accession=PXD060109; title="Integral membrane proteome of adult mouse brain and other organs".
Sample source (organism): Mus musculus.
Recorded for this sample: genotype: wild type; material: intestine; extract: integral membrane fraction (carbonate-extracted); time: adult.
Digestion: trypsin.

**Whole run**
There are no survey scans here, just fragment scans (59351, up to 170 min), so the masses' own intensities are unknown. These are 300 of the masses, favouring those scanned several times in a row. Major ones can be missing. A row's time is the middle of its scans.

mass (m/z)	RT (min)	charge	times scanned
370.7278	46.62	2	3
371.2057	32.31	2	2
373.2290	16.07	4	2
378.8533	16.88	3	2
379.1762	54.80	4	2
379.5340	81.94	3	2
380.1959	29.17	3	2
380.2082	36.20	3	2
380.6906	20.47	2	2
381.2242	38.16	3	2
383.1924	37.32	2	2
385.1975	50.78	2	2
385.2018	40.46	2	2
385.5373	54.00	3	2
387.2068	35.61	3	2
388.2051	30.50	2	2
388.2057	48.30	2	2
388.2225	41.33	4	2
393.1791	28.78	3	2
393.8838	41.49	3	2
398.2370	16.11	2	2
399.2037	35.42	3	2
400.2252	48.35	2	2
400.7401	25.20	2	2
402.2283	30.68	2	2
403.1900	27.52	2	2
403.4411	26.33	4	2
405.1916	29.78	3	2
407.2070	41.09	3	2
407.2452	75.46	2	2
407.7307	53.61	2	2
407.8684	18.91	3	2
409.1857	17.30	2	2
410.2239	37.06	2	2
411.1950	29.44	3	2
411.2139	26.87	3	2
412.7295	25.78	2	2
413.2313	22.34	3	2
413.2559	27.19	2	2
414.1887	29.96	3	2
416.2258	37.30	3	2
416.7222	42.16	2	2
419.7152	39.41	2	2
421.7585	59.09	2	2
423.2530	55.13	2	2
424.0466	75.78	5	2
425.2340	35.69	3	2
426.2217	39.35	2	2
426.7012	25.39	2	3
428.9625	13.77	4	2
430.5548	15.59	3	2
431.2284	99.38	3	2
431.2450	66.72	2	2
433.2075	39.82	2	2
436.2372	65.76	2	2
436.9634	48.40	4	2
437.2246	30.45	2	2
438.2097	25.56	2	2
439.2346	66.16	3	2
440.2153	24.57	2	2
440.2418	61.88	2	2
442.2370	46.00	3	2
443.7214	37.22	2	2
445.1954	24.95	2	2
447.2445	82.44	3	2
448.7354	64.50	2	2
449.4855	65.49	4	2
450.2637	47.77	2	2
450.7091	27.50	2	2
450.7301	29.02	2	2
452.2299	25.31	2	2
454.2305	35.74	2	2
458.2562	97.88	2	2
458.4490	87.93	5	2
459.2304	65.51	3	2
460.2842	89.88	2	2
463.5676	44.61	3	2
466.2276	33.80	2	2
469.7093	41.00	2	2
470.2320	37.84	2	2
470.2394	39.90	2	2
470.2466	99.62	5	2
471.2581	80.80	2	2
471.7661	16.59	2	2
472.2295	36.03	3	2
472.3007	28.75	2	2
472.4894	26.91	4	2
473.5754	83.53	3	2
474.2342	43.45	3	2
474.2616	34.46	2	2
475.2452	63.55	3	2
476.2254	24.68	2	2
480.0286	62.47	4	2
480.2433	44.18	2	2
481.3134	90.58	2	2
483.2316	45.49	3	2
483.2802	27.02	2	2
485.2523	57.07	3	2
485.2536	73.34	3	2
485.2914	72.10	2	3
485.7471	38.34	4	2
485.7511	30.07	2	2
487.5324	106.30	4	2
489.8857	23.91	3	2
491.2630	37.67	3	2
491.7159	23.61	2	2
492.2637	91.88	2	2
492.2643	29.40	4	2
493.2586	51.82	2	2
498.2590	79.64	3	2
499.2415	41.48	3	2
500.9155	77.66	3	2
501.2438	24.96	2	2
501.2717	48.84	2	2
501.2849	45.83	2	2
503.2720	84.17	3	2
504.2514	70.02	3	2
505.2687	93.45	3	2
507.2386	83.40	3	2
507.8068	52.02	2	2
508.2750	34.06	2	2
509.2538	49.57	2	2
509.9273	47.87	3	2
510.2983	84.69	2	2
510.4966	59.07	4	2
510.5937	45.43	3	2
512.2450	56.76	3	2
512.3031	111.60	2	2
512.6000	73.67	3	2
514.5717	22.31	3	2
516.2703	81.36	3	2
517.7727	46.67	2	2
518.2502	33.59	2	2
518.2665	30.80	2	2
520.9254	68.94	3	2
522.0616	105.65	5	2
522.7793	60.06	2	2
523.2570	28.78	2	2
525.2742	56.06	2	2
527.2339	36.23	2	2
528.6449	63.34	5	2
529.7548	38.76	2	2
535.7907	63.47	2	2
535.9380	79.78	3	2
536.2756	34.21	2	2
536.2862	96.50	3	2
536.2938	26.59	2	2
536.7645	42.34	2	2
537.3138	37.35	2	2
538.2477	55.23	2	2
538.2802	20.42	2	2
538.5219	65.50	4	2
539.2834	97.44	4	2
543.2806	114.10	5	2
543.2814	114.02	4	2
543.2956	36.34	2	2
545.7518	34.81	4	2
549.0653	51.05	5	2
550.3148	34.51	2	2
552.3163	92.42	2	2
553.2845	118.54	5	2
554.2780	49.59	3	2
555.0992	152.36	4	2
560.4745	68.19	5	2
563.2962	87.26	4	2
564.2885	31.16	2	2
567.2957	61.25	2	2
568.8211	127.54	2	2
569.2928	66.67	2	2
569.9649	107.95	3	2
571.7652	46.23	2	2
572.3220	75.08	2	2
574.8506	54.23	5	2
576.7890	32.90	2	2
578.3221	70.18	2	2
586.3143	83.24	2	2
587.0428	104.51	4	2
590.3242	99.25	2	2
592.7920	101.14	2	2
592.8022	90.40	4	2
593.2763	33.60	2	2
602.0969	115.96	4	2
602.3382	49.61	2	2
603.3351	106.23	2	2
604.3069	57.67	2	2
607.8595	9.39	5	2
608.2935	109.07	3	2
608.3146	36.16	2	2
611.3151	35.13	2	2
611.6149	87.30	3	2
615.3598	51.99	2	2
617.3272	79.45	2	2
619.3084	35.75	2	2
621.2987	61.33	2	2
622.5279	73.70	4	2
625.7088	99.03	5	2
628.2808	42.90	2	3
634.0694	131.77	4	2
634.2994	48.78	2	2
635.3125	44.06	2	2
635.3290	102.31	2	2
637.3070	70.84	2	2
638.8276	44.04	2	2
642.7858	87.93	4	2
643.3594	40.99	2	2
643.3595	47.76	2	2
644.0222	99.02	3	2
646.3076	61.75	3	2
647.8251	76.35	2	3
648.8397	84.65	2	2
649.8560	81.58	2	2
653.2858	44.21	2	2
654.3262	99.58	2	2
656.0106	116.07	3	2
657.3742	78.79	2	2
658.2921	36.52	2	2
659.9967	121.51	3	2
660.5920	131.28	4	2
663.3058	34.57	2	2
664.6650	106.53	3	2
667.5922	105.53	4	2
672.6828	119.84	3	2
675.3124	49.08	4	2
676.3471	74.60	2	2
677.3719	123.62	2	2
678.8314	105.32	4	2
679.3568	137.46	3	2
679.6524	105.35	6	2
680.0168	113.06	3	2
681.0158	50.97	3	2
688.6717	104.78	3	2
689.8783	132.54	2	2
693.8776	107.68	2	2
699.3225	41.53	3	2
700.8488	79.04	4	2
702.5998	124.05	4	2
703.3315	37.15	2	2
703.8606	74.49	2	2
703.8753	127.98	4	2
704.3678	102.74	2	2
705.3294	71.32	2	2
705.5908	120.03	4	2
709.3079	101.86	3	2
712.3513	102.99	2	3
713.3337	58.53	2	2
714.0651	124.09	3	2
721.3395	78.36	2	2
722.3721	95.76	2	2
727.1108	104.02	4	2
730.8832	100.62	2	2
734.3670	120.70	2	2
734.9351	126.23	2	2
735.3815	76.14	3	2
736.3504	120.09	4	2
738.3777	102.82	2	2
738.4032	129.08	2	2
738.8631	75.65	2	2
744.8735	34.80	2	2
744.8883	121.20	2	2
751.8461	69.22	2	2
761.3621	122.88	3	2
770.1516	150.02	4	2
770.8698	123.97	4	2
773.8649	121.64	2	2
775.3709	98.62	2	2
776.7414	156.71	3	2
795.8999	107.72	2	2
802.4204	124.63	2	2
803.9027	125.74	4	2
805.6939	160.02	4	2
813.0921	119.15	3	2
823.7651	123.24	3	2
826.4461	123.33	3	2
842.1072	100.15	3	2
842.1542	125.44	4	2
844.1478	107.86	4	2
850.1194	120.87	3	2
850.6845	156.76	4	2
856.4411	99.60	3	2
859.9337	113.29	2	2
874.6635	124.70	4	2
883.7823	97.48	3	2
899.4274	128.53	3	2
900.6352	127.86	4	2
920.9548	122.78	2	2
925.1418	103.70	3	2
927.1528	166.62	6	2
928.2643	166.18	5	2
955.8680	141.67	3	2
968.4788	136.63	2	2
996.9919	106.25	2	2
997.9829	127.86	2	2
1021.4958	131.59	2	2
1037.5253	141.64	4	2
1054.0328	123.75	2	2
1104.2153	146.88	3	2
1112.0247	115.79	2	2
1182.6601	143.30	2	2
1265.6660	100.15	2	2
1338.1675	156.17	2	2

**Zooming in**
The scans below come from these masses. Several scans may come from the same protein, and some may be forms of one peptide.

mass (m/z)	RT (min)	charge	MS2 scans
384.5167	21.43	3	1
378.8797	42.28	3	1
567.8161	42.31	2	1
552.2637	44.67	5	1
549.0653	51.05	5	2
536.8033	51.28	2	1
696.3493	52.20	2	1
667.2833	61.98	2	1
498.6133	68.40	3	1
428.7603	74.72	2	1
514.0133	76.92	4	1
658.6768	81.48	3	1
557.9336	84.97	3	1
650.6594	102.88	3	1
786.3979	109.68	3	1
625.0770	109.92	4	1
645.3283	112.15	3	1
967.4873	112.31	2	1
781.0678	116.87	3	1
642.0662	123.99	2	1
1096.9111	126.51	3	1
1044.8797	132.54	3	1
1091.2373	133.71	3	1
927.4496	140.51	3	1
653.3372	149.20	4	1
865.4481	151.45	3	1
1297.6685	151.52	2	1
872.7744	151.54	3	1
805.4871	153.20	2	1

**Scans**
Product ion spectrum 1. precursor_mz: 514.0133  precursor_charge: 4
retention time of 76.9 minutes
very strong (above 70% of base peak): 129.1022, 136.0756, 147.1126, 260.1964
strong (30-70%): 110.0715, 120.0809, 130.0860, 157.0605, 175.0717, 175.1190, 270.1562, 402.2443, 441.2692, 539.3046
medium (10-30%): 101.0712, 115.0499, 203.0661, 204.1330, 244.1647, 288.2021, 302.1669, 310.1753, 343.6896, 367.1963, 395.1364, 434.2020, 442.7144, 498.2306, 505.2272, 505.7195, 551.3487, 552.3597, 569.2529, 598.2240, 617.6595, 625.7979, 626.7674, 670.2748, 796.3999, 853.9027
Fragment ions:
* 147.1126 = y1 +K
* 260.1964 = y2 +I
* 617.6595 = y15³⁺
* 203.0661 = b2 +SD
* 129.1022 = y1-H2O
* 130.0860 = y1-NH3
* 539.3046 = y9-NH3²⁺
* 175.0717 = a2
* 101.0712 = imm Q
* 110.0715 = imm H
What it could be:
#1 SDTERQNQEHNILLDIK, 90%
From: Keratin, type I cytoskeletal 20 (Krt20, Q9D312) (or a close relative)

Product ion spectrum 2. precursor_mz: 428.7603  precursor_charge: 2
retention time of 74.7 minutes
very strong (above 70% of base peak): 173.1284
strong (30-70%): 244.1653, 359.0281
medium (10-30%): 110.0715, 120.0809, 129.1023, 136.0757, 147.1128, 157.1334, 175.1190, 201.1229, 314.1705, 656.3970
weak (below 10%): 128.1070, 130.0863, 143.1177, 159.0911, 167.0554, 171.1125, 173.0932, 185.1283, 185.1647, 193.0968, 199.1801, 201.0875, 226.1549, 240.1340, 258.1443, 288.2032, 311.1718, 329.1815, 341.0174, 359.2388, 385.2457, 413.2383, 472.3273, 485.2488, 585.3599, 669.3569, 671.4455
Fragment ions:
* 147.1128 = y1 +K
* 244.1653 = y2 +P
* 585.3599 = y5 +ELV
* 656.3970 = y6 +A
* 385.2457 = y7²⁺ +I
* 201.1229 = b2 +SI
* 129.1023 = y1-H2O
* 130.0863 = y1-NH3
* 226.1549 = y2-H2O
* 173.1284 = a2
* 157.1334 = internal IA-CO
* 173.0932 = internal AE-CO
* 185.1283 = internal IA
* 201.0875 = internal AE
* 314.1705 = internal IAE
* 413.2383 = internal AELV
What it could be:
#1 SIAELVPK, 99%
From: V-type proton ATPase subunit d 1 (Atp6v0d1, P51863)

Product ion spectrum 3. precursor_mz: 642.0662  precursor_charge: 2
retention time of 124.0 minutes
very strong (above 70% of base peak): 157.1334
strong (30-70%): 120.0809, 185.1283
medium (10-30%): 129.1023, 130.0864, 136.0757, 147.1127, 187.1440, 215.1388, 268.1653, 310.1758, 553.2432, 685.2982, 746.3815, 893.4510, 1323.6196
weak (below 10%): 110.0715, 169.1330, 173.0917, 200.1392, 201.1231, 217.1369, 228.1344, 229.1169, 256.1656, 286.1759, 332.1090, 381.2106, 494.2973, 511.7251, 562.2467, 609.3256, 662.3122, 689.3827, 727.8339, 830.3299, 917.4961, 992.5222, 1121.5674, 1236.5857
Fragment ions: none
What it could be: no peptide assigned
Some peaks fit a peptide that may have been co-isolated: AIATLMSDEVFHDIAYK (3+, m/z 641.99): y1 147.1127, b2 185.1283, b3 256.1656, y2 310.1758, y3 381.2106, y4 494.2973, y5 609.3256, y6 746.3815, y7 893.4510, y8 992.5222, y9 1121.5674, y10 1236.5857, y11 1323.6196

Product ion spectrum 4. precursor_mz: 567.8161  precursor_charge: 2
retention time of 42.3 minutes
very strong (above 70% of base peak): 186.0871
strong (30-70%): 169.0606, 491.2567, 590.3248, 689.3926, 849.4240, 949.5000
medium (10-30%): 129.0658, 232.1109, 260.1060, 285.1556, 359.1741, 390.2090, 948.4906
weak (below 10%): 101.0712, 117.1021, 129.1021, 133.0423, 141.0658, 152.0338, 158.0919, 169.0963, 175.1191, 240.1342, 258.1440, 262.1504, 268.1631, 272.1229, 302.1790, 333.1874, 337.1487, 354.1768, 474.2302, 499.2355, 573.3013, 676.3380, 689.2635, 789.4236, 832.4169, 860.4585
Fragment ions:
* 676.3380 = b5
* 789.4236 = b6 +L
* 860.4585 = b7 +A
* 129.1021 = y1-H2O
* 258.1440 = y2-NH3
* 101.0712 = a1
What it could be:
#1 QRYEVLAQK, 90%
From: Keratin, type I cytoskeletal 20 (Krt20, Q9D312) (or a close relative)
Likely also present: GQVC(cam)VVTGASR (2+, m/z 567.29): y1 175.1191, b2 186.0871, y2 262.1504, b3 285.1556, y3 333.1874, y4 390.2090, y5 491.2567, y6 590.3248, y7 689.3926, y8 849.4240, y9 948.4906

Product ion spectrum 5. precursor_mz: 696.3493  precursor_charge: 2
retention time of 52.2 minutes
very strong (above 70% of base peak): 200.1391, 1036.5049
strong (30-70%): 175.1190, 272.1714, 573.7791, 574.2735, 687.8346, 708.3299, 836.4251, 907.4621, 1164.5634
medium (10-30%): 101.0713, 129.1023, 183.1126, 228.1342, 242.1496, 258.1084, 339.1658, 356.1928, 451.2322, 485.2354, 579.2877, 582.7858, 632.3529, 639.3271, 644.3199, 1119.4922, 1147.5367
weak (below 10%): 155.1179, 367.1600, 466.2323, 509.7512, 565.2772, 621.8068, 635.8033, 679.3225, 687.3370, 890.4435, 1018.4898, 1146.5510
Fragment ions:
* 175.1190 = y1 +R
* 451.2322 = y3 +FE
* 579.2877 = y4 +Q
* 708.3299 = y5 +E
* 836.4251 = y6 +K
* 907.4621 = y7 +A
* 1036.5049 = y8 +E
* 1164.5634 = y9 +Q
* 582.7858 = y9²⁺
* 639.3271 = y10²⁺ +L
* 228.1342 = b2 +NL
* 356.1928 = b3 +Q
* 485.2354 = b4 +E
* 890.4435 = y7-NH3
* 1018.4898 = y8-H2O
* 509.7512 = y8-H2O²⁺
* 1146.5510 = y9-H2O
* 1147.5367 = y9-NH3
* 573.7791 = y9-H2O²⁺
* 574.2735 = y9-NH3²⁺
* 339.1658 = b3-NH3
* 200.1391 = a2
* 687.3370 = parent-H2O²⁺
* 687.8346 = parent-NH3²⁺
* 242.1496 = internal LQ
* 258.1084 = internal QE
* 101.0713 = imm Q
What it could be:
#1 NLQEAKEQFER, 99%
From: Keratin, type I cytoskeletal 20 (Krt20, Q9D312) (or a close relative)

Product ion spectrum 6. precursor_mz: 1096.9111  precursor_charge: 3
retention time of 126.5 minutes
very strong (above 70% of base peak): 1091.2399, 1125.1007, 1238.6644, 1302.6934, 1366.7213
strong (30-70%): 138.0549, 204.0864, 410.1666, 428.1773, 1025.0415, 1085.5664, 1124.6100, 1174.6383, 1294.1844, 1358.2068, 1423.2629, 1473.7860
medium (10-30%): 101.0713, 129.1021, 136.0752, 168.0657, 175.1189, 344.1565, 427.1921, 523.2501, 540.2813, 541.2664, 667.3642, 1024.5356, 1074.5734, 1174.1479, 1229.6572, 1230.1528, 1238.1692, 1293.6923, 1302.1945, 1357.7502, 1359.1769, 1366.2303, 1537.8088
Fragment ions:
* 175.1189 = y1 +R
* 667.3642 = y11²⁺
* 1024.5356 = y17²⁺
* 1124.6100 = y19²⁺ +TV
* 1174.1479 = y20²⁺ +V
* 1238.1692 = y21²⁺ +Q
* 1302.1945 = y22²⁺ +Q
* 1366.2303 = y23²⁺ +Q
* 344.1565 = b3 +QSQ
* 1229.6572 = y21-NH3²⁺
* 1293.6923 = y22-NH3²⁺
* 427.1921 = b4-H2O
* 428.1773 = b4-NH3
* 540.2813 = b5-H2O
* 541.2664 = b5-NH3
* 101.0713 = a1
* 1091.2399 = parent-NH3³⁺
* 1025.0415 = y17²⁺ iso1
* 1230.1528 = y21-NH3²⁺ iso1
* 1294.1844 = y22-NH3²⁺ iso1
What it could be:
#1 QSQTLQQQVTVNTEELKGFEVQVTELRR, 90%
From: Keratin, type I cytoskeletal 20 (Krt20, Q9D312) (or a close relative)

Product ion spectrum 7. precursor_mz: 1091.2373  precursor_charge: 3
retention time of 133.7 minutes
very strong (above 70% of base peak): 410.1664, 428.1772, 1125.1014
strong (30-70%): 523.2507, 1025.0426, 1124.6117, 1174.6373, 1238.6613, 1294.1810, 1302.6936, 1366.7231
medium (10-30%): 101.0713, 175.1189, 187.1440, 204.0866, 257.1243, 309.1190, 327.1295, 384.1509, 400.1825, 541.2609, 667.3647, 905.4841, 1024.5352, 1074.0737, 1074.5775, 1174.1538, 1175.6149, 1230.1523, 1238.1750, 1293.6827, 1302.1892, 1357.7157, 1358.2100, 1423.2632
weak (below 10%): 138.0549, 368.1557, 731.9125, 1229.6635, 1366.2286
Against scan 6, this peptide measures about 17.02 Da lighter. The peaks in common include that scan's y1, y11²⁺, y17²⁺, y19²⁺, y21²⁺, y22²⁺ and y23²⁺. Shifted by that mass: scan 6's b3 to 327.1295.
Fragment ions:
* 175.1189 = y1 +R
* 667.3647 = y11²⁺
* 1024.5352 = y17²⁺
* 1074.0737 = y18²⁺ +V
* 1124.6117 = y19²⁺ +T
* 1238.1750 = y21²⁺ +QV
* 1302.1892 = y22²⁺ +Q
* 1366.2286 = y23²⁺ +Q
* 327.1295 = b3 +(pyro)-QSQ
* 428.1772 = b4 +T
* 541.2609 = b5 +L
* 1229.6635 = y21-NH3²⁺
* 1293.6827 = y22-NH3²⁺
* 1357.7157 = y23-NH3²⁺
* 309.1190 = b3-H2O
* 410.1664 = b4-H2O
* 523.2507 = b5-H2O
* 400.1825 = a4
* 257.1243 = internal QQ
* 101.0713 = imm Q
* 1025.0426 = y17²⁺ iso1
* 1074.5775 = y18²⁺ iso1
* 1294.1810 = y22-NH3²⁺ iso1
* 1358.2100 = y23-NH3²⁺ iso1
What it could be:
#1 (pyro)-QSQTLQQQVTVNTEELKGFEVQVTELRR, 90%
From: Keratin, type I cytoskeletal 20 (Krt20, Q9D312) (or a close relative)

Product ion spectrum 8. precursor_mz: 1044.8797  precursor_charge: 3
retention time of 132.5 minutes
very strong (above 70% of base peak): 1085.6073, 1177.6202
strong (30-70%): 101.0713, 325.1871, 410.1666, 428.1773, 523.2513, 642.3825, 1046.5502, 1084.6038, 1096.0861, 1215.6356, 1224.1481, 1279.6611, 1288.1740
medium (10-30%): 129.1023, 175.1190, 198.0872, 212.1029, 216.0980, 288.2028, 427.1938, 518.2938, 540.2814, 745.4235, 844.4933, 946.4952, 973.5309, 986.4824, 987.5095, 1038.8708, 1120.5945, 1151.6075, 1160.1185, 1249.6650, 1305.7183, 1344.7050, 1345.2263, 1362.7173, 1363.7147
Relative to scan 6, the neutral mass is about 156.09 Da lighter. Recurring here: scan 6's y1. Moved by the same mass, divided by the ion's charge: scan 6's y17²⁺ to 946.4952 (y16²⁺ here), y19²⁺ to 1046.5502 (y18²⁺ here), y20²⁺ to 1096.0861 (y19²⁺ here), y21²⁺ to 1160.1185 (y20²⁺ here), y22²⁺ to 1224.1481 (y21²⁺ here).
Fragment ions:
* 175.1190 = y1 +R
* 288.2028 = y2 +L
* 518.2938 = y4 +TE
* 745.4235 = y6 +QV
* 844.4933 = y7 +V
* 973.5309 = y8 +E
* 1120.5945 = y9 +F
* 1177.6202 = y10 +G
* 1305.7183 = y11 +K
* 946.4952 = y16²⁺
* 1046.5502 = y18²⁺ +TV
* 1096.0861 = y19²⁺ +V
* 1160.1185 = y20²⁺ +Q
* 1224.1481 = y21²⁺ +Q
* 1288.1740 = y22²⁺ +Q
* 1344.7050 = y23²⁺ +L
* 216.0980 = b2 +QS
* 987.5095 = y17-NH3²⁺
* 1151.6075 = y20-NH3²⁺
* 1215.6356 = y21-NH3²⁺
* 1279.6611 = y22-NH3²⁺
* 198.0872 = b2-H2O
* 427.1938 = b4-H2O
* 428.1773 = b4-NH3
* 540.2814 = b5-H2O
* 101.0713 = a1
* 1038.8708 = parent-H2O³⁺
What it could be:
#1 QSQTLQQQVTVNTEELKGFEVQVTELR, 99%
From: Keratin, type I cytoskeletal 20 (Krt20, Q9D312) (or a close relative)

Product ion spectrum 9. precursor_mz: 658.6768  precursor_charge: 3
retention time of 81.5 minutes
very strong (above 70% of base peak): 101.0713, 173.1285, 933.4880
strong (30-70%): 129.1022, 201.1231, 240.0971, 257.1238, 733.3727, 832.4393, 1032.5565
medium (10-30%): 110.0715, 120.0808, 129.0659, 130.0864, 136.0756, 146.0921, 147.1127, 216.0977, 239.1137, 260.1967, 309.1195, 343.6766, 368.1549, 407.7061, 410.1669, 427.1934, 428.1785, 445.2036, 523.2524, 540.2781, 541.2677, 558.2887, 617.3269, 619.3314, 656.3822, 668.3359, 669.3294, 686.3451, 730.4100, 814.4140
Fragment ions:
* 147.1127 = y1 +K
* 260.1967 = y2 +L
* 619.3314 = y5 +TEE
* 733.3727 = y6 +N
* 832.4393 = y7 +V
* 933.4880 = y8 +T
* 1032.5565 = y9 +V
* 216.0977 = b2 +QS
* 445.2036 = b4 +QT
* 558.2887 = b5 +L
* 686.3451 = b6 +Q
* 129.1022 = y1-H2O
* 130.0864 = y1-NH3
* 427.1934 = b4-H2O
* 428.1785 = b4-NH3
* 540.2781 = b5-H2O
* 668.3359 = b6-H2O
* 101.0713 = a1
* 173.1285 = internal VT-CO
* 201.1231 = internal VT
* 257.1238 = internal QQ
What it could be:
#1 QSQTLQQQVTVNTEELK, 99%
From: Keratin, type I cytoskeletal 20 (Krt20, Q9D312) (or a close relative)

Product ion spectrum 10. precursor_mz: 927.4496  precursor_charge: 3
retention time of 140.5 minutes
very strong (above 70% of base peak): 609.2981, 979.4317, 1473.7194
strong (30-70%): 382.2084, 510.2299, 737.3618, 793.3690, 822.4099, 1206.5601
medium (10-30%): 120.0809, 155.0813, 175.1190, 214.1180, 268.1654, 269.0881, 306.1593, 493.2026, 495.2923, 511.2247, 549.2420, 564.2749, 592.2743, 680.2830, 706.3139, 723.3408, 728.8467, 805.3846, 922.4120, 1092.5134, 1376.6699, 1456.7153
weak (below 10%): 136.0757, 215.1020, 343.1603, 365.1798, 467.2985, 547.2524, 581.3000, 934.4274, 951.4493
Fragment ions:
* 175.1190 = y1 +R
* 306.1593 = y2 +M
* 549.2420 = y4 +NE
* 680.2830 = y5 +M
* 793.3690 = y6 +I
* 922.4120 = y7 +E
* 979.4317 = y8 +G
* 1092.5134 = y9 +L
* 1206.5601 = y10 +N
* 1376.6699 = y12 +GL
* 1473.7194 = y13 +P
* 737.3618 = y13²⁺
* 510.2299 = b5
* 609.2981 = b6 +V
* 723.3408 = b7 +N
* 822.4099 = b8 +V
* 951.4493 = b9 +E
* 728.8467 = y13-NH3²⁺
* 493.2026 = b5-NH3
* 592.2743 = b6-NH3
* 706.3139 = b7-NH3
* 805.3846 = b8-NH3
* 934.4274 = b9-NH3
* 581.3000 = a6
* 155.0813 = internal PG
* 214.1180 = internal NV
* 215.1020 = internal VD
* 268.1654 = internal PGL
* 343.1603 = internal NVE
* 382.2084 = internal PGLN
* 495.2923 = internal PGLNL
What it could be:
#1 (pyro)-QLGNNVNVEVDAAPGLNLGEIMNEMR, 99%
From: Keratin, type I cytoskeletal 20 (Krt20, Q9D312) (or a close relative)

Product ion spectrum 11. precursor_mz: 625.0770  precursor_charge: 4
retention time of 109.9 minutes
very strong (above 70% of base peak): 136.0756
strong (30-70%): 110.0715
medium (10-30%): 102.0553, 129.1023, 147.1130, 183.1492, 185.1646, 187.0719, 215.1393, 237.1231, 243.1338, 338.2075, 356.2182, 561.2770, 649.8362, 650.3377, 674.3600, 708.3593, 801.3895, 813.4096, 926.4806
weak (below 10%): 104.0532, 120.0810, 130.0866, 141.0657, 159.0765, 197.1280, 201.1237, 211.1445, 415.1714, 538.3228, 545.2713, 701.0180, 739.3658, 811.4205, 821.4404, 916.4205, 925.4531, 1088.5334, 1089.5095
Fragment ions:
* 147.1130 = y1 +K
* 708.3593 = y6
* 821.4404 = y7 +L
* 813.4096 = b7
* 129.1023 = y1-H2O
* 130.0866 = y1-NH3
* 338.2075 = internal LLE-H2O
* 356.2182 = internal LLE
* 102.0553 = imm E
* 104.0532 = imm M
* 136.0756 = imm Y
What it could be:
#1 RLLEGEDIKTTEYQLSTLEMK, 90%
From: Keratin, type I cytoskeletal 20 (Krt20, Q9D312) (or a close relative)

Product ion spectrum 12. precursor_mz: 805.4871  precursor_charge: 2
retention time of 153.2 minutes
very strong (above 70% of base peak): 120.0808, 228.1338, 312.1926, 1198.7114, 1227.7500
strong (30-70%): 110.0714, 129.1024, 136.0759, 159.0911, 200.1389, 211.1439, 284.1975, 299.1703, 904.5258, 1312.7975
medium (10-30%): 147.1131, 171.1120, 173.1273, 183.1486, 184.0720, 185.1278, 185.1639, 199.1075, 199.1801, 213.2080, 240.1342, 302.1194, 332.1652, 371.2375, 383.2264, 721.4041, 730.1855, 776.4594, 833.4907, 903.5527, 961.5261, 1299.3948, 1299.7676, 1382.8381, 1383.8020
Fragment ions:
* 371.2375 = y3 +VPR
* 833.4907 = y7
* 904.5258 = y8 +A
* 1227.7500 = y11 +PLI
* 199.1075 = b2 +(fo)-AV
* 312.1926 = b3 +L
* 383.2264 = b4 +A
* 171.1120 = a2
* 284.1975 = a3
* 136.0759 = imm Y
What it could be:
#1 (fo)-AVLAPLIALVYSVPR, 40%
#2 another sequence or form, 60%
From: Thioredoxin-related transmembrane protein 2 (Tmx2, Q9D710), if the peptide is right

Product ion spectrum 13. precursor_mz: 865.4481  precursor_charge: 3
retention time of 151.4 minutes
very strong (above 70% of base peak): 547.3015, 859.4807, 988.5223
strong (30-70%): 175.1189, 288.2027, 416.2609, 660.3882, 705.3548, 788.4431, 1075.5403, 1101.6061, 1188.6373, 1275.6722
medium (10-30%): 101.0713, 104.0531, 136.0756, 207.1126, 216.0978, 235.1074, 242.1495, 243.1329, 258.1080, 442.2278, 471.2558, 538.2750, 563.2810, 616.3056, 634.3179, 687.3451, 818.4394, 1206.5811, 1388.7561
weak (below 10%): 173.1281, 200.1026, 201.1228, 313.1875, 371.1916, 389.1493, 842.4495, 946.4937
Fragment ions:
* 175.1189 = y1 +R
* 288.2027 = y2 +I
* 416.2609 = y3 +Q
* 547.3015 = y4 +M
* 660.3882 = y5 +L
* 788.4431 = y6 +Q
* 859.4807 = y7 +A
* 988.5223 = y8 +E
* 1101.6061 = y9 +L
* 1188.6373 = y10 +S
* 1275.6722 = y11 +S
* 1388.7561 = y12 +L
* 235.1074 = b2 +YA
* 563.2810 = b5 +SQL
* 634.3179 = b6 +A
* 705.3548 = b7 +A
* 818.4394 = b8 +I
* 946.4937 = b9 +Q
* 1075.5403 = b10 +E
* 1206.5811 = b11 +M
* 842.4495 = y7-NH3
* 616.3056 = b6-H2O
* 687.3451 = b7-H2O
* 207.1126 = a2
* 173.1281 = internal LS-CO
* 200.1026 = internal AQ
* 201.1228 = internal LS
* 216.0978 = internal SQ
* 242.1495 = internal QL
* 243.1329 = internal LE
* 258.1080 = internal QE
* 313.1875 = internal QLA
* 371.1916 = internal IQE
* 389.1493 = internal QEM
* 442.2278 = internal AIQE
* 101.0713 = imm Q
* 104.0531 = imm M
* 136.0756 = imm Y
What it could be:
#1 YASQLAAIQEMLSSLEAQLMQIR, 99%
From: Keratin, type I cytoskeletal 20 (Krt20, Q9D312) (or a close relative)

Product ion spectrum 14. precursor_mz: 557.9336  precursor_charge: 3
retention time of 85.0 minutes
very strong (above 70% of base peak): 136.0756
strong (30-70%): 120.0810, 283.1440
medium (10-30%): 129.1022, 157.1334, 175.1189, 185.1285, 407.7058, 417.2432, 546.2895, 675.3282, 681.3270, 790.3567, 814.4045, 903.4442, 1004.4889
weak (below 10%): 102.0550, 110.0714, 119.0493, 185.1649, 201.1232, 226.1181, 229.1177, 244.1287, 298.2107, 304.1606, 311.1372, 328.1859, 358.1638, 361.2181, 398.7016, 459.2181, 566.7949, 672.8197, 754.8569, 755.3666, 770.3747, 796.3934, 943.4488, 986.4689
Fragment ions:
* 175.1189 = y1 +R
* 304.1606 = y2 +E
* 417.2432 = y3 +L
* 546.2895 = y4 +E
* 675.3282 = y5 +E
* 790.3567 = y6 +D
* 903.4442 = y7 +I
* 1004.4889 = y8 +T
* 566.7949 = y9²⁺ +K
* 681.3270 = y11²⁺ +ND
* 754.8569 = y12²⁺ +F
* 311.1372 = b2 +YF
* 986.4689 = y8-H2O
* 672.8197 = y11-NH3²⁺
* 283.1440 = a2
* 201.1232 = internal ID-CO
* 229.1177 = internal ID
* 244.1287 = internal DK
* 459.2181 = internal NDKT
* 102.0550 = imm E
* 120.0810 = imm F
* 136.0756 = imm Y
What it could be:
#1 YFNDKTIDEELER, 99%
From: Thioredoxin-related transmembrane protein 2 (Tmx2, Q9D710)

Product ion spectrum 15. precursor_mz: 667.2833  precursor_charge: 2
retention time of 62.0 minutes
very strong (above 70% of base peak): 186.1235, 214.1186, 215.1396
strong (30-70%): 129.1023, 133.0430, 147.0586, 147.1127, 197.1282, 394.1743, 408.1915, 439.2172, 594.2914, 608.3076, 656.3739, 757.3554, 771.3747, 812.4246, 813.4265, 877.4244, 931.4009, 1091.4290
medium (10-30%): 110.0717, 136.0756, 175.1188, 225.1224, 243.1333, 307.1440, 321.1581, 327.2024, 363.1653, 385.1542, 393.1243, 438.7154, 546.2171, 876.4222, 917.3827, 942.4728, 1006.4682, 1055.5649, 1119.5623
Fragment ions:
* 147.1127 = y1 +K
* 321.1581 = y2 +C(pam)
* 408.1915 = y3 +S
* 608.3076 = y5 +SI
* 771.3747 = y6 +Y
* 931.4009 = y7 +C(cam)
* 1091.4290 = y8 +C(cam)
* 546.2171 = y8²⁺
* 243.1333 = b2 +EI
* 129.1023 = y1-H2O
* 225.1224 = b2-H2O
* 385.1542 = b3-H2O
* 215.1396 = a2
* 133.0430 = imm C(cam)
* 136.0756 = imm Y
What it could be:
#1 EIC(cam)C(cam)YSISC(pam)K, 90%
From: ADP-ribosylation factor-like protein 8B (Arl8b, Q9CQW2) (or a close relative)

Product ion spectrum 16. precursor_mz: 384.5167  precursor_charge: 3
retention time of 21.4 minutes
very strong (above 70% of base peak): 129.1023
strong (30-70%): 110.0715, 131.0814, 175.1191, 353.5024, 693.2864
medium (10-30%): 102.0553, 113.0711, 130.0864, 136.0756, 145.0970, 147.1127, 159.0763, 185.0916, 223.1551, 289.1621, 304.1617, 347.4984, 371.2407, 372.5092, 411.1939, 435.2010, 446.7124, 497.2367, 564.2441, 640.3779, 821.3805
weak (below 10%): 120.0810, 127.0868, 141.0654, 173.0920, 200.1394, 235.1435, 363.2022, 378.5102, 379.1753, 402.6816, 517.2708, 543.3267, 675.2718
Fragment ions:
* 175.1191 = y1 +R
* 304.1617 = y2 +E
* 435.2010 = y3 +M
* 564.2441 = y4 +E
* 693.2864 = y5 +E
* 821.3805 = y6 +K
* 411.1939 = y6²⁺
* 446.7124 = y7²⁺ +A
* 497.2367 = y8²⁺ +T
* 159.0763 = b2 +GT
* 675.2718 = y5-H2O
* 402.6816 = y6-NH3²⁺
* 141.0654 = b2-H2O
* 131.0814 = a2
* 378.5102 = parent-H2O³⁺
* 145.0970 = internal TA-CO
* 173.0920 = internal TA
* 200.1394 = internal AK
* 102.0553 = imm E
What it could be:
#1 GTTAKEEMER, 99%
From: Succinate dehydrogenase cytochrome b560 subunit, mitochondrial (Sdhc, Q9CZB0)

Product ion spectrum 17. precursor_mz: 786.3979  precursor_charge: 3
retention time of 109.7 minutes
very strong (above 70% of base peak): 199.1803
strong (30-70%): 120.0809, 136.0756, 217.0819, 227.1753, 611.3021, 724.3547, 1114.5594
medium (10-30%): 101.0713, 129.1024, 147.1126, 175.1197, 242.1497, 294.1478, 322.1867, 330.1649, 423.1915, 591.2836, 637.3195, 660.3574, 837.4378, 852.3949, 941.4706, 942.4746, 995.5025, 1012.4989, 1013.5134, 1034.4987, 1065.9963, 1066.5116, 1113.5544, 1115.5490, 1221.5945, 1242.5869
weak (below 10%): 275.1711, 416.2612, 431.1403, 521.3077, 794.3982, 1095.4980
Fragment ions:
* 147.1126 = y1 +K
* 294.1478 = y2 +M(ox)
* 423.1915 = y3 +E
* 637.3195 = y5 +TL
* 724.3547 = y6 +S
* 837.4378 = y7 +L
* 794.3982 = y13²⁺
* 227.1753 = b2 +LL
* 129.1024 = y1-H2O
* 660.3574 = y6-CH4SO
* 1113.5544 = y19-H2O²⁺
* 199.1803 = a2
* 431.1403 = internal EGED
* 101.0713 = imm Q
* 136.0756 = imm Y
What it could be:
#1 LLEGEDIKTTEYQLSTLEM(ox)K, 90%
From: Keratin, type I cytoskeletal 20 (Krt20, Q9D312) (or a close relative)

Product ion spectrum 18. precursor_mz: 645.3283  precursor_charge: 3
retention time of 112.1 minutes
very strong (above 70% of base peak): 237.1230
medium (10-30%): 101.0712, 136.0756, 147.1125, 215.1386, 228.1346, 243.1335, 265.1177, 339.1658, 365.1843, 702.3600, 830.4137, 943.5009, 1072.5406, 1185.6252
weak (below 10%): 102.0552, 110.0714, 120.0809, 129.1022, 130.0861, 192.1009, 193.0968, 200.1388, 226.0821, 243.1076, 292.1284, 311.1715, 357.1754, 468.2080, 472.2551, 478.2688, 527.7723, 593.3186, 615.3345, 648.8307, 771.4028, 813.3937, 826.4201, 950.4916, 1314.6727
Fragment ions:
* 147.1125 = y1 +K
* 365.1843 = y3 +SM
* 478.2688 = y4 +L
* 702.3600 = y6 +SH
* 830.4137 = y7 +Q
* 943.5009 = y8 +L
* 472.2551 = y8²⁺
* 1072.5406 = y9 +E
* 1185.6252 = y10 +I
* 593.3186 = y10²⁺
* 1314.6727 = y11 +E
* 771.4028 = y13²⁺ +NL
* 265.1177 = b2 +TY
* 129.1022 = y1-H2O
* 130.0861 = y1-NH3
* 813.3937 = y7-NH3
* 527.7723 = y9-H2O²⁺
* 648.8307 = y11-H2O²⁺
* 826.4201 = y14-H2O²⁺
* 237.1230 = a2
* 200.1388 = internal NL-CO
* 215.1386 = internal LE-CO
* 228.1346 = internal NL
* 243.1076 = internal QN
* 243.1335 = internal LE
* 292.1284 = internal YQ
* 339.1658 = internal NLE-H2O
* 357.1754 = internal NLE
* 101.0712 = imm Q
* 102.0552 = imm E
* 110.0714 = imm H
* 136.0756 = imm Y
What it could be:
#1 TYQNLEIELQSHLSMK, 99%
From: Keratin, type I cytoskeletal 20 (Krt20, Q9D312) (or a close relative)

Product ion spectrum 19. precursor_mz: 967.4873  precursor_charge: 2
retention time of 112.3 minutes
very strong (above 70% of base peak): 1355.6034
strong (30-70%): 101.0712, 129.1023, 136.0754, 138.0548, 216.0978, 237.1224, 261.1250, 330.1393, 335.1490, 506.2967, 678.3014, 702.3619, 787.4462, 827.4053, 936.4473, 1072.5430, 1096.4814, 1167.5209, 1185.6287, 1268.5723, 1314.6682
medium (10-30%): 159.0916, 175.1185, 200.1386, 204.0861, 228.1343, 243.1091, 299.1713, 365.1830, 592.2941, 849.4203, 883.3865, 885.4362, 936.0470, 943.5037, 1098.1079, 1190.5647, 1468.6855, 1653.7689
Same neutral mass as scan 18, at another charge and at about the same time. Shared peaks include that scan's y3, y6, y8, y9, y10 and y11.
Fragment ions:
* 365.1830 = y3 +SMK
* 702.3619 = y6 +SHL
* 943.5037 = y8 +LQ
* 1072.5430 = y9 +E
* 1185.6287 = y10 +I
* 1314.6682 = y11 +E
* 129.1023 = y1-H2O
* 261.1250 = y2-NH3
* 885.4362 = b15-H2O²⁺
* 237.1224 = a2
* 101.0712 = imm Q
* 136.0754 = imm Y
What it could be:
#1 TYQNLEIELQSHLSMK, 90%
From: Keratin, type I cytoskeletal 20 (Krt20, Q9D312) (or a close relative)
Likely also present: TNNWVNRPPTLM(ox)EQYNEINAISTAC(cam)SSGLKEC(cam)R (4+, m/z 968.21): y1 175.1185, b2 216.0978, b3 330.1393, y2 335.1490, y7 849.4203, y9 1096.4814, y10 1167.5209, y11 1268.5723, y12 1355.6034, y13 1468.6855, y15 1653.7689

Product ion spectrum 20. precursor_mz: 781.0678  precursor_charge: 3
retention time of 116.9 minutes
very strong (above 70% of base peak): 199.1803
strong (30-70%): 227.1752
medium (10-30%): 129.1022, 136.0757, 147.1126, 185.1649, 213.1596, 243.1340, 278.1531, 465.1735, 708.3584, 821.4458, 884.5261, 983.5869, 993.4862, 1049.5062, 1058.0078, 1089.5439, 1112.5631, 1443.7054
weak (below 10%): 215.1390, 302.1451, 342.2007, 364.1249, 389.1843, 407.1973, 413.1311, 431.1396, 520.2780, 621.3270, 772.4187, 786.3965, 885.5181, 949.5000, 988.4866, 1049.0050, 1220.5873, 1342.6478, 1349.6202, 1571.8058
Against scan 17, the neutral mass is about 15.99 Da lighter. The peaks in common include that scan's b2 and y1. Shifted by that mass: scan 17's y2 to 278.1531, y3 to 407.1973, y5 to 621.3270, y6 to 708.3584, y7 to 821.4458.
Fragment ions:
* 147.1126 = y1 +K
* 278.1531 = y2 +M
* 407.1973 = y3 +E
* 520.2780 = y4 +L
* 621.3270 = y5 +T
* 708.3584 = y6 +S
* 821.4458 = y7 +L
* 949.5000 = y8 +Q
* 1112.5631 = y9 +Y
* 1342.6478 = y11 +TE
* 1443.7054 = y12 +T
* 1571.8058 = y13 +K
* 786.3965 = y13²⁺
* 993.4862 = y17²⁺
* 1058.0078 = y18²⁺ +E
* 227.1752 = b2 +LL
* 129.1022 = y1-H2O
* 389.1843 = y3-H2O
* 1049.0050 = y18-H2O²⁺
* 1049.5062 = y18-NH3²⁺
* 199.1803 = a2
* 215.1390 = internal TL
* 243.1340 = internal LE
* 431.1396 = internal EGED
* 136.0757 = imm Y
What it could be:
#1 LLEGEDIKTTEYQLSTLEMK, 99%
From: Keratin, type I cytoskeletal 20 (Krt20, Q9D312) (or a close relative)

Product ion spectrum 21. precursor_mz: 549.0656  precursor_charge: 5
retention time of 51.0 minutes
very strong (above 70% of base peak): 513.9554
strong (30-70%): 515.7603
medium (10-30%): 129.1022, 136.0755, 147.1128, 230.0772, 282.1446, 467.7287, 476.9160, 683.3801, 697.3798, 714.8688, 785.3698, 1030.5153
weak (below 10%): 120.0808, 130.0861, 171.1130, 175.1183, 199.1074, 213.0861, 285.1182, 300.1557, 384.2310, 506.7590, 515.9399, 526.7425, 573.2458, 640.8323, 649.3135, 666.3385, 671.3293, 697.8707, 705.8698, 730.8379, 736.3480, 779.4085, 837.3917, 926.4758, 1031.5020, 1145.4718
Fragment ions:
* 147.1128 = y1 +K
* 1030.5153 = y9
* 515.7603 = y9²⁺
* 666.3385 = y12²⁺ +TTV
* 714.8688 = y13²⁺ +P
* 476.9160 = y13³⁺
* 230.0772 = b3 +GGD
* 1145.4718 = b11
* 573.2458 = b11²⁺
* 129.1022 = y1-H2O
* 130.0861 = y1-NH3
* 506.7590 = y9-H2O²⁺
* 705.8698 = y13-H2O²⁺
* 282.1446 = internal PTT-H2O
* 300.1557 = internal PTT
What it could be:
#1 GGDMSEEKPVDPAPTTVPDGENKKDK, 60%
#2 another sequence or form, 40%
From: Thioredoxin-related transmembrane protein 2 (Tmx2, Q9D710), if the peptide is right

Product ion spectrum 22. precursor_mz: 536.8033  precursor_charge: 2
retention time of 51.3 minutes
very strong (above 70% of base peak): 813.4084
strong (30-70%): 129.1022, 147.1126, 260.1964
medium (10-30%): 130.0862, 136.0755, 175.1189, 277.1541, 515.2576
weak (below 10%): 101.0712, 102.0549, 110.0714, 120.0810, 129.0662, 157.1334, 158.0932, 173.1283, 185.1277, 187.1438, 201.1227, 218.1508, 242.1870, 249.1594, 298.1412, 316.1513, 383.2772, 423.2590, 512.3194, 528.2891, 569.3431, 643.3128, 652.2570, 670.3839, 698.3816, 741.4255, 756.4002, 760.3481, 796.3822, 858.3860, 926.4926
Fragment ions:
* 147.1126 = y1 +K
* 260.1964 = y2 +I
* 383.2772 = b3 +RLL
* 512.3194 = b4 +E
* 569.3431 = b5 +G
* 698.3816 = b6 +E
* 813.4084 = b7 +D
* 926.4926 = b8 +I
* 129.1022 = y1-H2O
* 130.0862 = y1-NH3
* 242.1870 = y2-H2O
* 796.3822 = b7-NH3
* 670.3839 = a6
* 528.2891 = parent-NH3²⁺
* 102.0549 = imm E
What it could be:
#1 RLLEGEDIK, 99%
From: Keratin, type I cytoskeletal 20 (Krt20, Q9D312) (or a close relative)

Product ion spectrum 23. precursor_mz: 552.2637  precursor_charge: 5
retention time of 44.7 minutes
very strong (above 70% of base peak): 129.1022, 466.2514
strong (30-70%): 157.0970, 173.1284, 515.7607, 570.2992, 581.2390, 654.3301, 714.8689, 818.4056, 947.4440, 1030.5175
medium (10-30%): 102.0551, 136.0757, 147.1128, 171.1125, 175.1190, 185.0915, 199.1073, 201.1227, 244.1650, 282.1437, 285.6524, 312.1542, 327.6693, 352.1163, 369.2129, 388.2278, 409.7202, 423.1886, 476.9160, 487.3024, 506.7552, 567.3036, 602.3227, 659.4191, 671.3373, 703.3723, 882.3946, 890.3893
Fragment ions:
* 147.1128 = y1 +K
* 409.7202 = y7²⁺
* 1030.5175 = y9 +PD
* 515.7607 = y9²⁺
* 714.8689 = y13²⁺
* 476.9160 = y13³⁺
* 581.2390 = b11²⁺
* 129.1022 = y1-H2O
* 506.7552 = y9-H2O²⁺
* 312.1542 = internal PVD
* 102.0551 = imm E
What it could be:
#1 GGDM(ox)SEEKPVDPAPTTVPDGENKKDK, 60%
#2 another sequence or form, 40%
From: Thioredoxin-related transmembrane protein 2 (Tmx2, Q9D710), if the peptide is right

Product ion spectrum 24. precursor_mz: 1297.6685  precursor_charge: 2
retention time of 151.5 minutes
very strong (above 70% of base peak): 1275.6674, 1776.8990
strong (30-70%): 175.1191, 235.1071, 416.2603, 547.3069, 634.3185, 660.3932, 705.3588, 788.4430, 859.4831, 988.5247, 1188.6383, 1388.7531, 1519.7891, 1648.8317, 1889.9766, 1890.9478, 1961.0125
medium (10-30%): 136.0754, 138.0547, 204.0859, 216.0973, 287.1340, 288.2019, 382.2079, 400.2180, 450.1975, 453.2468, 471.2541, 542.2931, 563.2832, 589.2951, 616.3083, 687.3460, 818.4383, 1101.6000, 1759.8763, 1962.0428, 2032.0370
Same neutral mass as scan 13, in a different charge state and at about the same time. Recurring here: scan 13's y5, y6, y7, y8, y9, y10, y11 and y12.
Fragment ions:
* 175.1191 = y1 +R
* 288.2019 = y2 +I
* 416.2603 = y3 +Q
* 547.3069 = y4 +M
* 660.3932 = y5 +L
* 788.4430 = y6 +Q
* 859.4831 = y7 +A
* 988.5247 = y8 +E
* 1101.6000 = y9 +L
* 1188.6383 = y10 +S
* 1275.6674 = y11 +S
* 1388.7531 = y12 +L
* 1519.7891 = y13 +M
* 1648.8317 = y14 +E
* 1776.8990 = y15 +Q
* 1889.9766 = y16 +I
* 1961.0125 = y17 +A
* 2032.0370 = y18 +A
* 235.1071 = b2 +YA
* 450.1975 = b4 +SQ
* 563.2832 = b5 +L
* 634.3185 = b6 +A
* 705.3588 = b7 +A
* 818.4383 = b8 +I
* 1759.8763 = y15-NH3
* 616.3083 = b6-H2O
* 687.3460 = b7-H2O
* 216.0973 = internal SQ
* 287.1340 = internal ASQ
* 400.2180 = internal ASQL
* 136.0754 = imm Y
What it could be:
#1 YASQLAAIQEMLSSLEAQLMQIR, 99%
From: Keratin, type I cytoskeletal 20 (Krt20, Q9D312) (or a close relative)

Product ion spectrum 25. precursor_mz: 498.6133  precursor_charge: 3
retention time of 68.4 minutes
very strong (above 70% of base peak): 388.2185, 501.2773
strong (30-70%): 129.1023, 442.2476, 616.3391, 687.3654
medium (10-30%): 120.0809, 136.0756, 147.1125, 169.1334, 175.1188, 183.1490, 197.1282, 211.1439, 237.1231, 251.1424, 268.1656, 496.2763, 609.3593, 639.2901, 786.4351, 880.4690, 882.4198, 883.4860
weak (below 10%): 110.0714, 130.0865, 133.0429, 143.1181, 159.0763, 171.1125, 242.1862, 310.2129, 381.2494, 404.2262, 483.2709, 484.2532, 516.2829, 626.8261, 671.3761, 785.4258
Fragment ions:
* 175.1188 = y1 +R
* 404.2262 = y3 +TQ
* 501.2773 = y4 +P
* 251.1424 = y4²⁺
* 671.3761 = y6 +GL
* 785.4258 = y7 +N
* 626.8261 = y11²⁺
* 242.1862 = b2 +KL
* 880.4690 = b8
* 483.2709 = y4-H2O
* 484.2532 = y4-NH3
* 268.1656 = internal GLP
* 639.2901 = internal PPIC(cam)NG
* 133.0429 = imm C(cam)
What it could be:
#1 KLPPIC(cam)NGLPTQR, 99%
From: Thioredoxin-related transmembrane protein 2 (Tmx2, Q9D710)
Likely also present: LPVALDPGSK (2+, m/z 498.79): y1 147.1125, b2 211.1439, b3 310.2129, b4 381.2494, y4 388.2185, b6 609.3593, y7 687.3654, y8 786.4351, y9 883.4860

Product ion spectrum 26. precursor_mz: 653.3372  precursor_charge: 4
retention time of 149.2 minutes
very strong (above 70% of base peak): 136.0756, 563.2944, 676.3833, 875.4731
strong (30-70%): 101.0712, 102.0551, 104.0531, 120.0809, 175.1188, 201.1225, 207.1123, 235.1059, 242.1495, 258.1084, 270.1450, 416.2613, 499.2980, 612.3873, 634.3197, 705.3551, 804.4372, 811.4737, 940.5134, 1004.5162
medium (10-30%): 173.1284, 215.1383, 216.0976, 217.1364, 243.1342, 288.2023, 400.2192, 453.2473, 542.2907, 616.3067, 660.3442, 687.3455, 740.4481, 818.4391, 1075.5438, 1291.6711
Against scan 13, this peptide measures about 16.00 Da heavier. The peaks in common include that scan's b2, b6, b7, b8, b10, y1, y2 and y3. Moved by the same mass: scan 13's y4 to 563.2944, y5 to 676.3833, y6 to 804.4372, y7 to 875.4731, y8 to 1004.5162.
Fragment ions:
* 175.1188 = y1 +R
* 288.2023 = y2 +I
* 416.2613 = y3 +Q
* 563.2944 = y4 +M(ox)
* 676.3833 = y5 +L
* 804.4372 = y6 +Q
* 875.4731 = y7 +A
* 1004.5162 = y8 +E
* 1291.6711 = y11 +SSL
* 235.1059 = b2 +YA
* 634.3197 = b6
* 705.3551 = b7 +A
* 818.4391 = b8 +I
* 1075.5438 = b10 +QE
* 499.2980 = y4-CH4SO
* 811.4737 = y7-CH4SO
* 940.5134 = y8-CH4SO
* 616.3067 = b6-H2O
* 687.3455 = b7-H2O
* 207.1123 = a2
* 173.1284 = internal LS-CO
* 201.1225 = internal LS
* 215.1383 = internal LE-CO
* 216.0976 = internal SQ
* 242.1495 = internal QL
* 243.1342 = internal LE
* 258.1084 = internal QE
* 400.2192 = internal ASQL
* 101.0712 = imm Q
* 102.0551 = imm E
* 104.0531 = imm M
* 136.0756 = imm Y
What it could be:
#1 YASQLAAIQEMLSSLEAQLM(ox)QIR, 99%
From: Keratin, type I cytoskeletal 20 (Krt20, Q9D312) (or a close relative)

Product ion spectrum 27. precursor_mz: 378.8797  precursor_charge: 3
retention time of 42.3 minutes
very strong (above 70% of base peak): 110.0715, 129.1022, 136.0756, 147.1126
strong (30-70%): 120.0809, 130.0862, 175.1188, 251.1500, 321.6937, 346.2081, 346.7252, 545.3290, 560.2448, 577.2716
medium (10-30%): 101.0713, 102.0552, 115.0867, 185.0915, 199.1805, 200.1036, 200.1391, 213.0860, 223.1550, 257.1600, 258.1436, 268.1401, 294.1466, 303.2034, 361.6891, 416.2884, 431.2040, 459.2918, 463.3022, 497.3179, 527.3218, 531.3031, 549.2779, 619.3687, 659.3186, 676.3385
Fragment ions:
* 147.1126 = y1 +K
* 346.2081 = y3 +AQ
* 459.2918 = y4 +L
* 577.2716 = b4
* 676.3385 = b5 +V
* 129.1022 = y1-H2O
* 130.0862 = y1-NH3
* 257.1600 = y2-H2O
* 258.1436 = y2-NH3
* 268.1401 = b2-NH3
* 431.2040 = b3-NH3
* 560.2448 = b4-NH3
* 659.3186 = b5-NH3
* 101.0713 = a1
* 549.2779 = a4
* 102.0552 = imm E
* 136.0756 = imm Y
What it could be:
#1 QRYEVLAQK, 99%
From: Keratin, type I cytoskeletal 20 (Krt20, Q9D312) (or a close relative)

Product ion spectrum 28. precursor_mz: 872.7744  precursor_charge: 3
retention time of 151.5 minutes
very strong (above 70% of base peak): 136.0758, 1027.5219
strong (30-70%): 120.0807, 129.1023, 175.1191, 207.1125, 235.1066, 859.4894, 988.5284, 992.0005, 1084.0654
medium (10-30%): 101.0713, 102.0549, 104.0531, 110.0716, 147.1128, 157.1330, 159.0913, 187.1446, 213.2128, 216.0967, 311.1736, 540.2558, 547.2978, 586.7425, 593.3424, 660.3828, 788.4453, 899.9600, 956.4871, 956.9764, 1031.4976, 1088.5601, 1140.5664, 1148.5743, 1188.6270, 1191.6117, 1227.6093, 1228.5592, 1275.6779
Relative to scan 13, this peptide measures about 21.98 Da heavier. Shared peaks include that scan's y1, y4, y5, y6, y7, y8, y10 and y11. Shifted by that mass: scan 13's b11 to 1228.5592.
Fragment ions:
* 175.1191 = y1 +R
* 547.2978 = y4 +MQI
* 660.3828 = y5 +L
* 788.4453 = y6 +Q
* 859.4894 = y7 +A
* 988.5284 = y8 +E
* 1188.6270 = y10 +SL
* 1275.6779 = y11 +S
* 899.9600 = y15²⁺
* 956.4871 = y16²⁺ +I
* 992.0005 = y17²⁺ +A
* 1027.5219 = y18²⁺ +A
* 1084.0654 = y19²⁺ +L
* 1191.6117 = y21²⁺ +SQ
* 235.1066 = b2 +YA
* 1228.5592 = b11
* 207.1125 = a2
* 216.0967 = internal SQ
* 101.0713 = imm Q
* 102.0549 = imm E
* 104.0531 = imm M
* 136.0758 = imm Y
What it could be:
#1 YASQLAAIQEMLSSLEAQLMQIR, carrying a sodium ion in place of a proton (+21.982 Da) at an undetermined site, 90%
From: Keratin, type I cytoskeletal 20 (Krt20, Q9D312) (or a close relative)

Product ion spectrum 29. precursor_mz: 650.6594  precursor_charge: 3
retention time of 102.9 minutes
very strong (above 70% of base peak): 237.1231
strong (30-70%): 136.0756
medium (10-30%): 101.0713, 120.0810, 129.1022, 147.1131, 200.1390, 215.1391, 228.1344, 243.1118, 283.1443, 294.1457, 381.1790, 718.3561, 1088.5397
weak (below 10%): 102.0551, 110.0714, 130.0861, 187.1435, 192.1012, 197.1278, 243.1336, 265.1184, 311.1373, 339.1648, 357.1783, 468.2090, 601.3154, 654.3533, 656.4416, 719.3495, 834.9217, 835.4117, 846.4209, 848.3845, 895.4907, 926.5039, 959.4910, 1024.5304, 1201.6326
Compared with scan 18, this peptide measures about 15.99 Da heavier. Recurring here: scan 18's b2 and y1. Shifted by that mass: that scan's y3 to 381.1790, y6 to 718.3561, y7 to 846.4209, y8 to 959.4910, y9 to 1088.5397.
Fragment ions:
* 147.1131 = y1 +K
* 294.1457 = y2 +M(ox)
* 381.1790 = y3 +S
* 718.3561 = y6 +SHL
* 846.4209 = y7 +Q
* 959.4910 = y8 +L
* 1088.5397 = y9 +E
* 1201.6326 = y10 +I
* 601.3154 = y10²⁺
* 265.1184 = b2 +TY
* 129.1022 = y1-H2O
* 130.0861 = y1-NH3
* 654.3533 = y6-CH4SO
* 834.9217 = y14-NH3²⁺
* 237.1231 = a2
* 200.1390 = internal NL-CO
* 215.1391 = internal LE-CO
* 228.1344 = internal NL
* 243.1336 = internal LE
* 339.1648 = internal NLE-H2O
* 357.1783 = internal NLE
* 101.0713 = imm Q
* 102.0551 = imm E
* 110.0714 = imm H
* 136.0756 = imm Y
What it could be:
#1 TYQNLEIELQSHLSM(ox)K, 99%
From: Keratin, type I cytoskeletal 20 (Krt20, Q9D312) (or a close relative)

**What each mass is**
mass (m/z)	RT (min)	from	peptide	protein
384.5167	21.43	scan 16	GTTAKEEMER	Sdhc
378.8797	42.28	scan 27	QRYEVLAQK	Krt20 (or a close relative)
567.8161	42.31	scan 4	QRYEVLAQK	Krt20 (or a close relative)
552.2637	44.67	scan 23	GGDM(ox)SEEKPVDPAPTTVPDGENKKDK (uncertain)	Tmx2, if the peptide is right
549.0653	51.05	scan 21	GGDMSEEKPVDPAPTTVPDGENKKDK (uncertain)	Tmx2, if the peptide is right
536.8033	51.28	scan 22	RLLEGEDIK	Krt20 (or a close relative)
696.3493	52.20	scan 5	NLQEAKEQFER	Krt20 (or a close relative)
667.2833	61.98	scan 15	EIC(cam)C(cam)YSISC(pam)K	Arl8b (or a close relative)
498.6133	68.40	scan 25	KLPPIC(cam)NGLPTQR	Tmx2
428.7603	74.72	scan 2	SIAELVPK	Atp6v0d1
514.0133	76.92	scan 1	SDTERQNQEHNILLDIK	Krt20 (or a close relative)
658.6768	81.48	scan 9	QSQTLQQQVTVNTEELK	Krt20 (or a close relative)
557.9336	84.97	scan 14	YFNDKTIDEELER	Tmx2
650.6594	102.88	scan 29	TYQNLEIELQSHLSM(ox)K	Krt20 (or a close relative)
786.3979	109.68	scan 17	LLEGEDIKTTEYQLSTLEM(ox)K	Krt20 (or a close relative)
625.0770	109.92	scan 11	RLLEGEDIKTTEYQLSTLEMK	Krt20 (or a close relative)
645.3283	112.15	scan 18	TYQNLEIELQSHLSMK	Krt20 (or a close relative)
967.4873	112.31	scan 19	TYQNLEIELQSHLSMK	Krt20 (or a close relative)
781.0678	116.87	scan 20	LLEGEDIKTTEYQLSTLEMK	Krt20 (or a close relative)
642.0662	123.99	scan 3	unknown	-
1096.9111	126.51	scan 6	QSQTLQQQVTVNTEELKGFEVQVTELRR	Krt20 (or a close relative)
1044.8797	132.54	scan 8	QSQTLQQQVTVNTEELKGFEVQVTELR	Krt20 (or a close relative)
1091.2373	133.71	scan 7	(pyro)-QSQTLQQQVTVNTEELKGFEVQVTELRR	Krt20 (or a close relative)
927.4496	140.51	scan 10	(pyro)-QLGNNVNVEVDAAPGLNLGEIMNEMR	Krt20 (or a close relative)
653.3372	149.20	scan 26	YASQLAAIQEMLSSLEAQLM(ox)QIR	Krt20 (or a close relative)
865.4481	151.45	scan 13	YASQLAAIQEMLSSLEAQLMQIR	Krt20 (or a close relative)
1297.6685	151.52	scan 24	YASQLAAIQEMLSSLEAQLMQIR	Krt20 (or a close relative)
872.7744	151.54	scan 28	YASQLAAIQEMLSSLEAQLMQIR with a sodium ion in place of a proton (+21.982 Da); the site is not settled	Krt20 (or a close relative)
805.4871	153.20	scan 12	(fo)-AVLAPLIALVYSVPR (only a guess)	Tmx2, if the peptide is right

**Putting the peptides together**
- Scans 1, 4, 5, 6, 7, 8, 9, 10, 11, 13, 17, 18, 19, 20, 22, 24, 26, 27, 28 and 29: 12 peptides of Keratin, type I cytoskeletal 20 (Krt20, Q9D312). These scans cover residues 225-314, 328-367 and 379-399 of its 431 residues.
- Scans 14 and 25: 2 peptides of Thioredoxin-related transmembrane protein 2 (Tmx2, Q9D710). These scans cover residues 41-53 and 140-152 of its 295 residues. Scans 12, 21 and 23 may belong here too.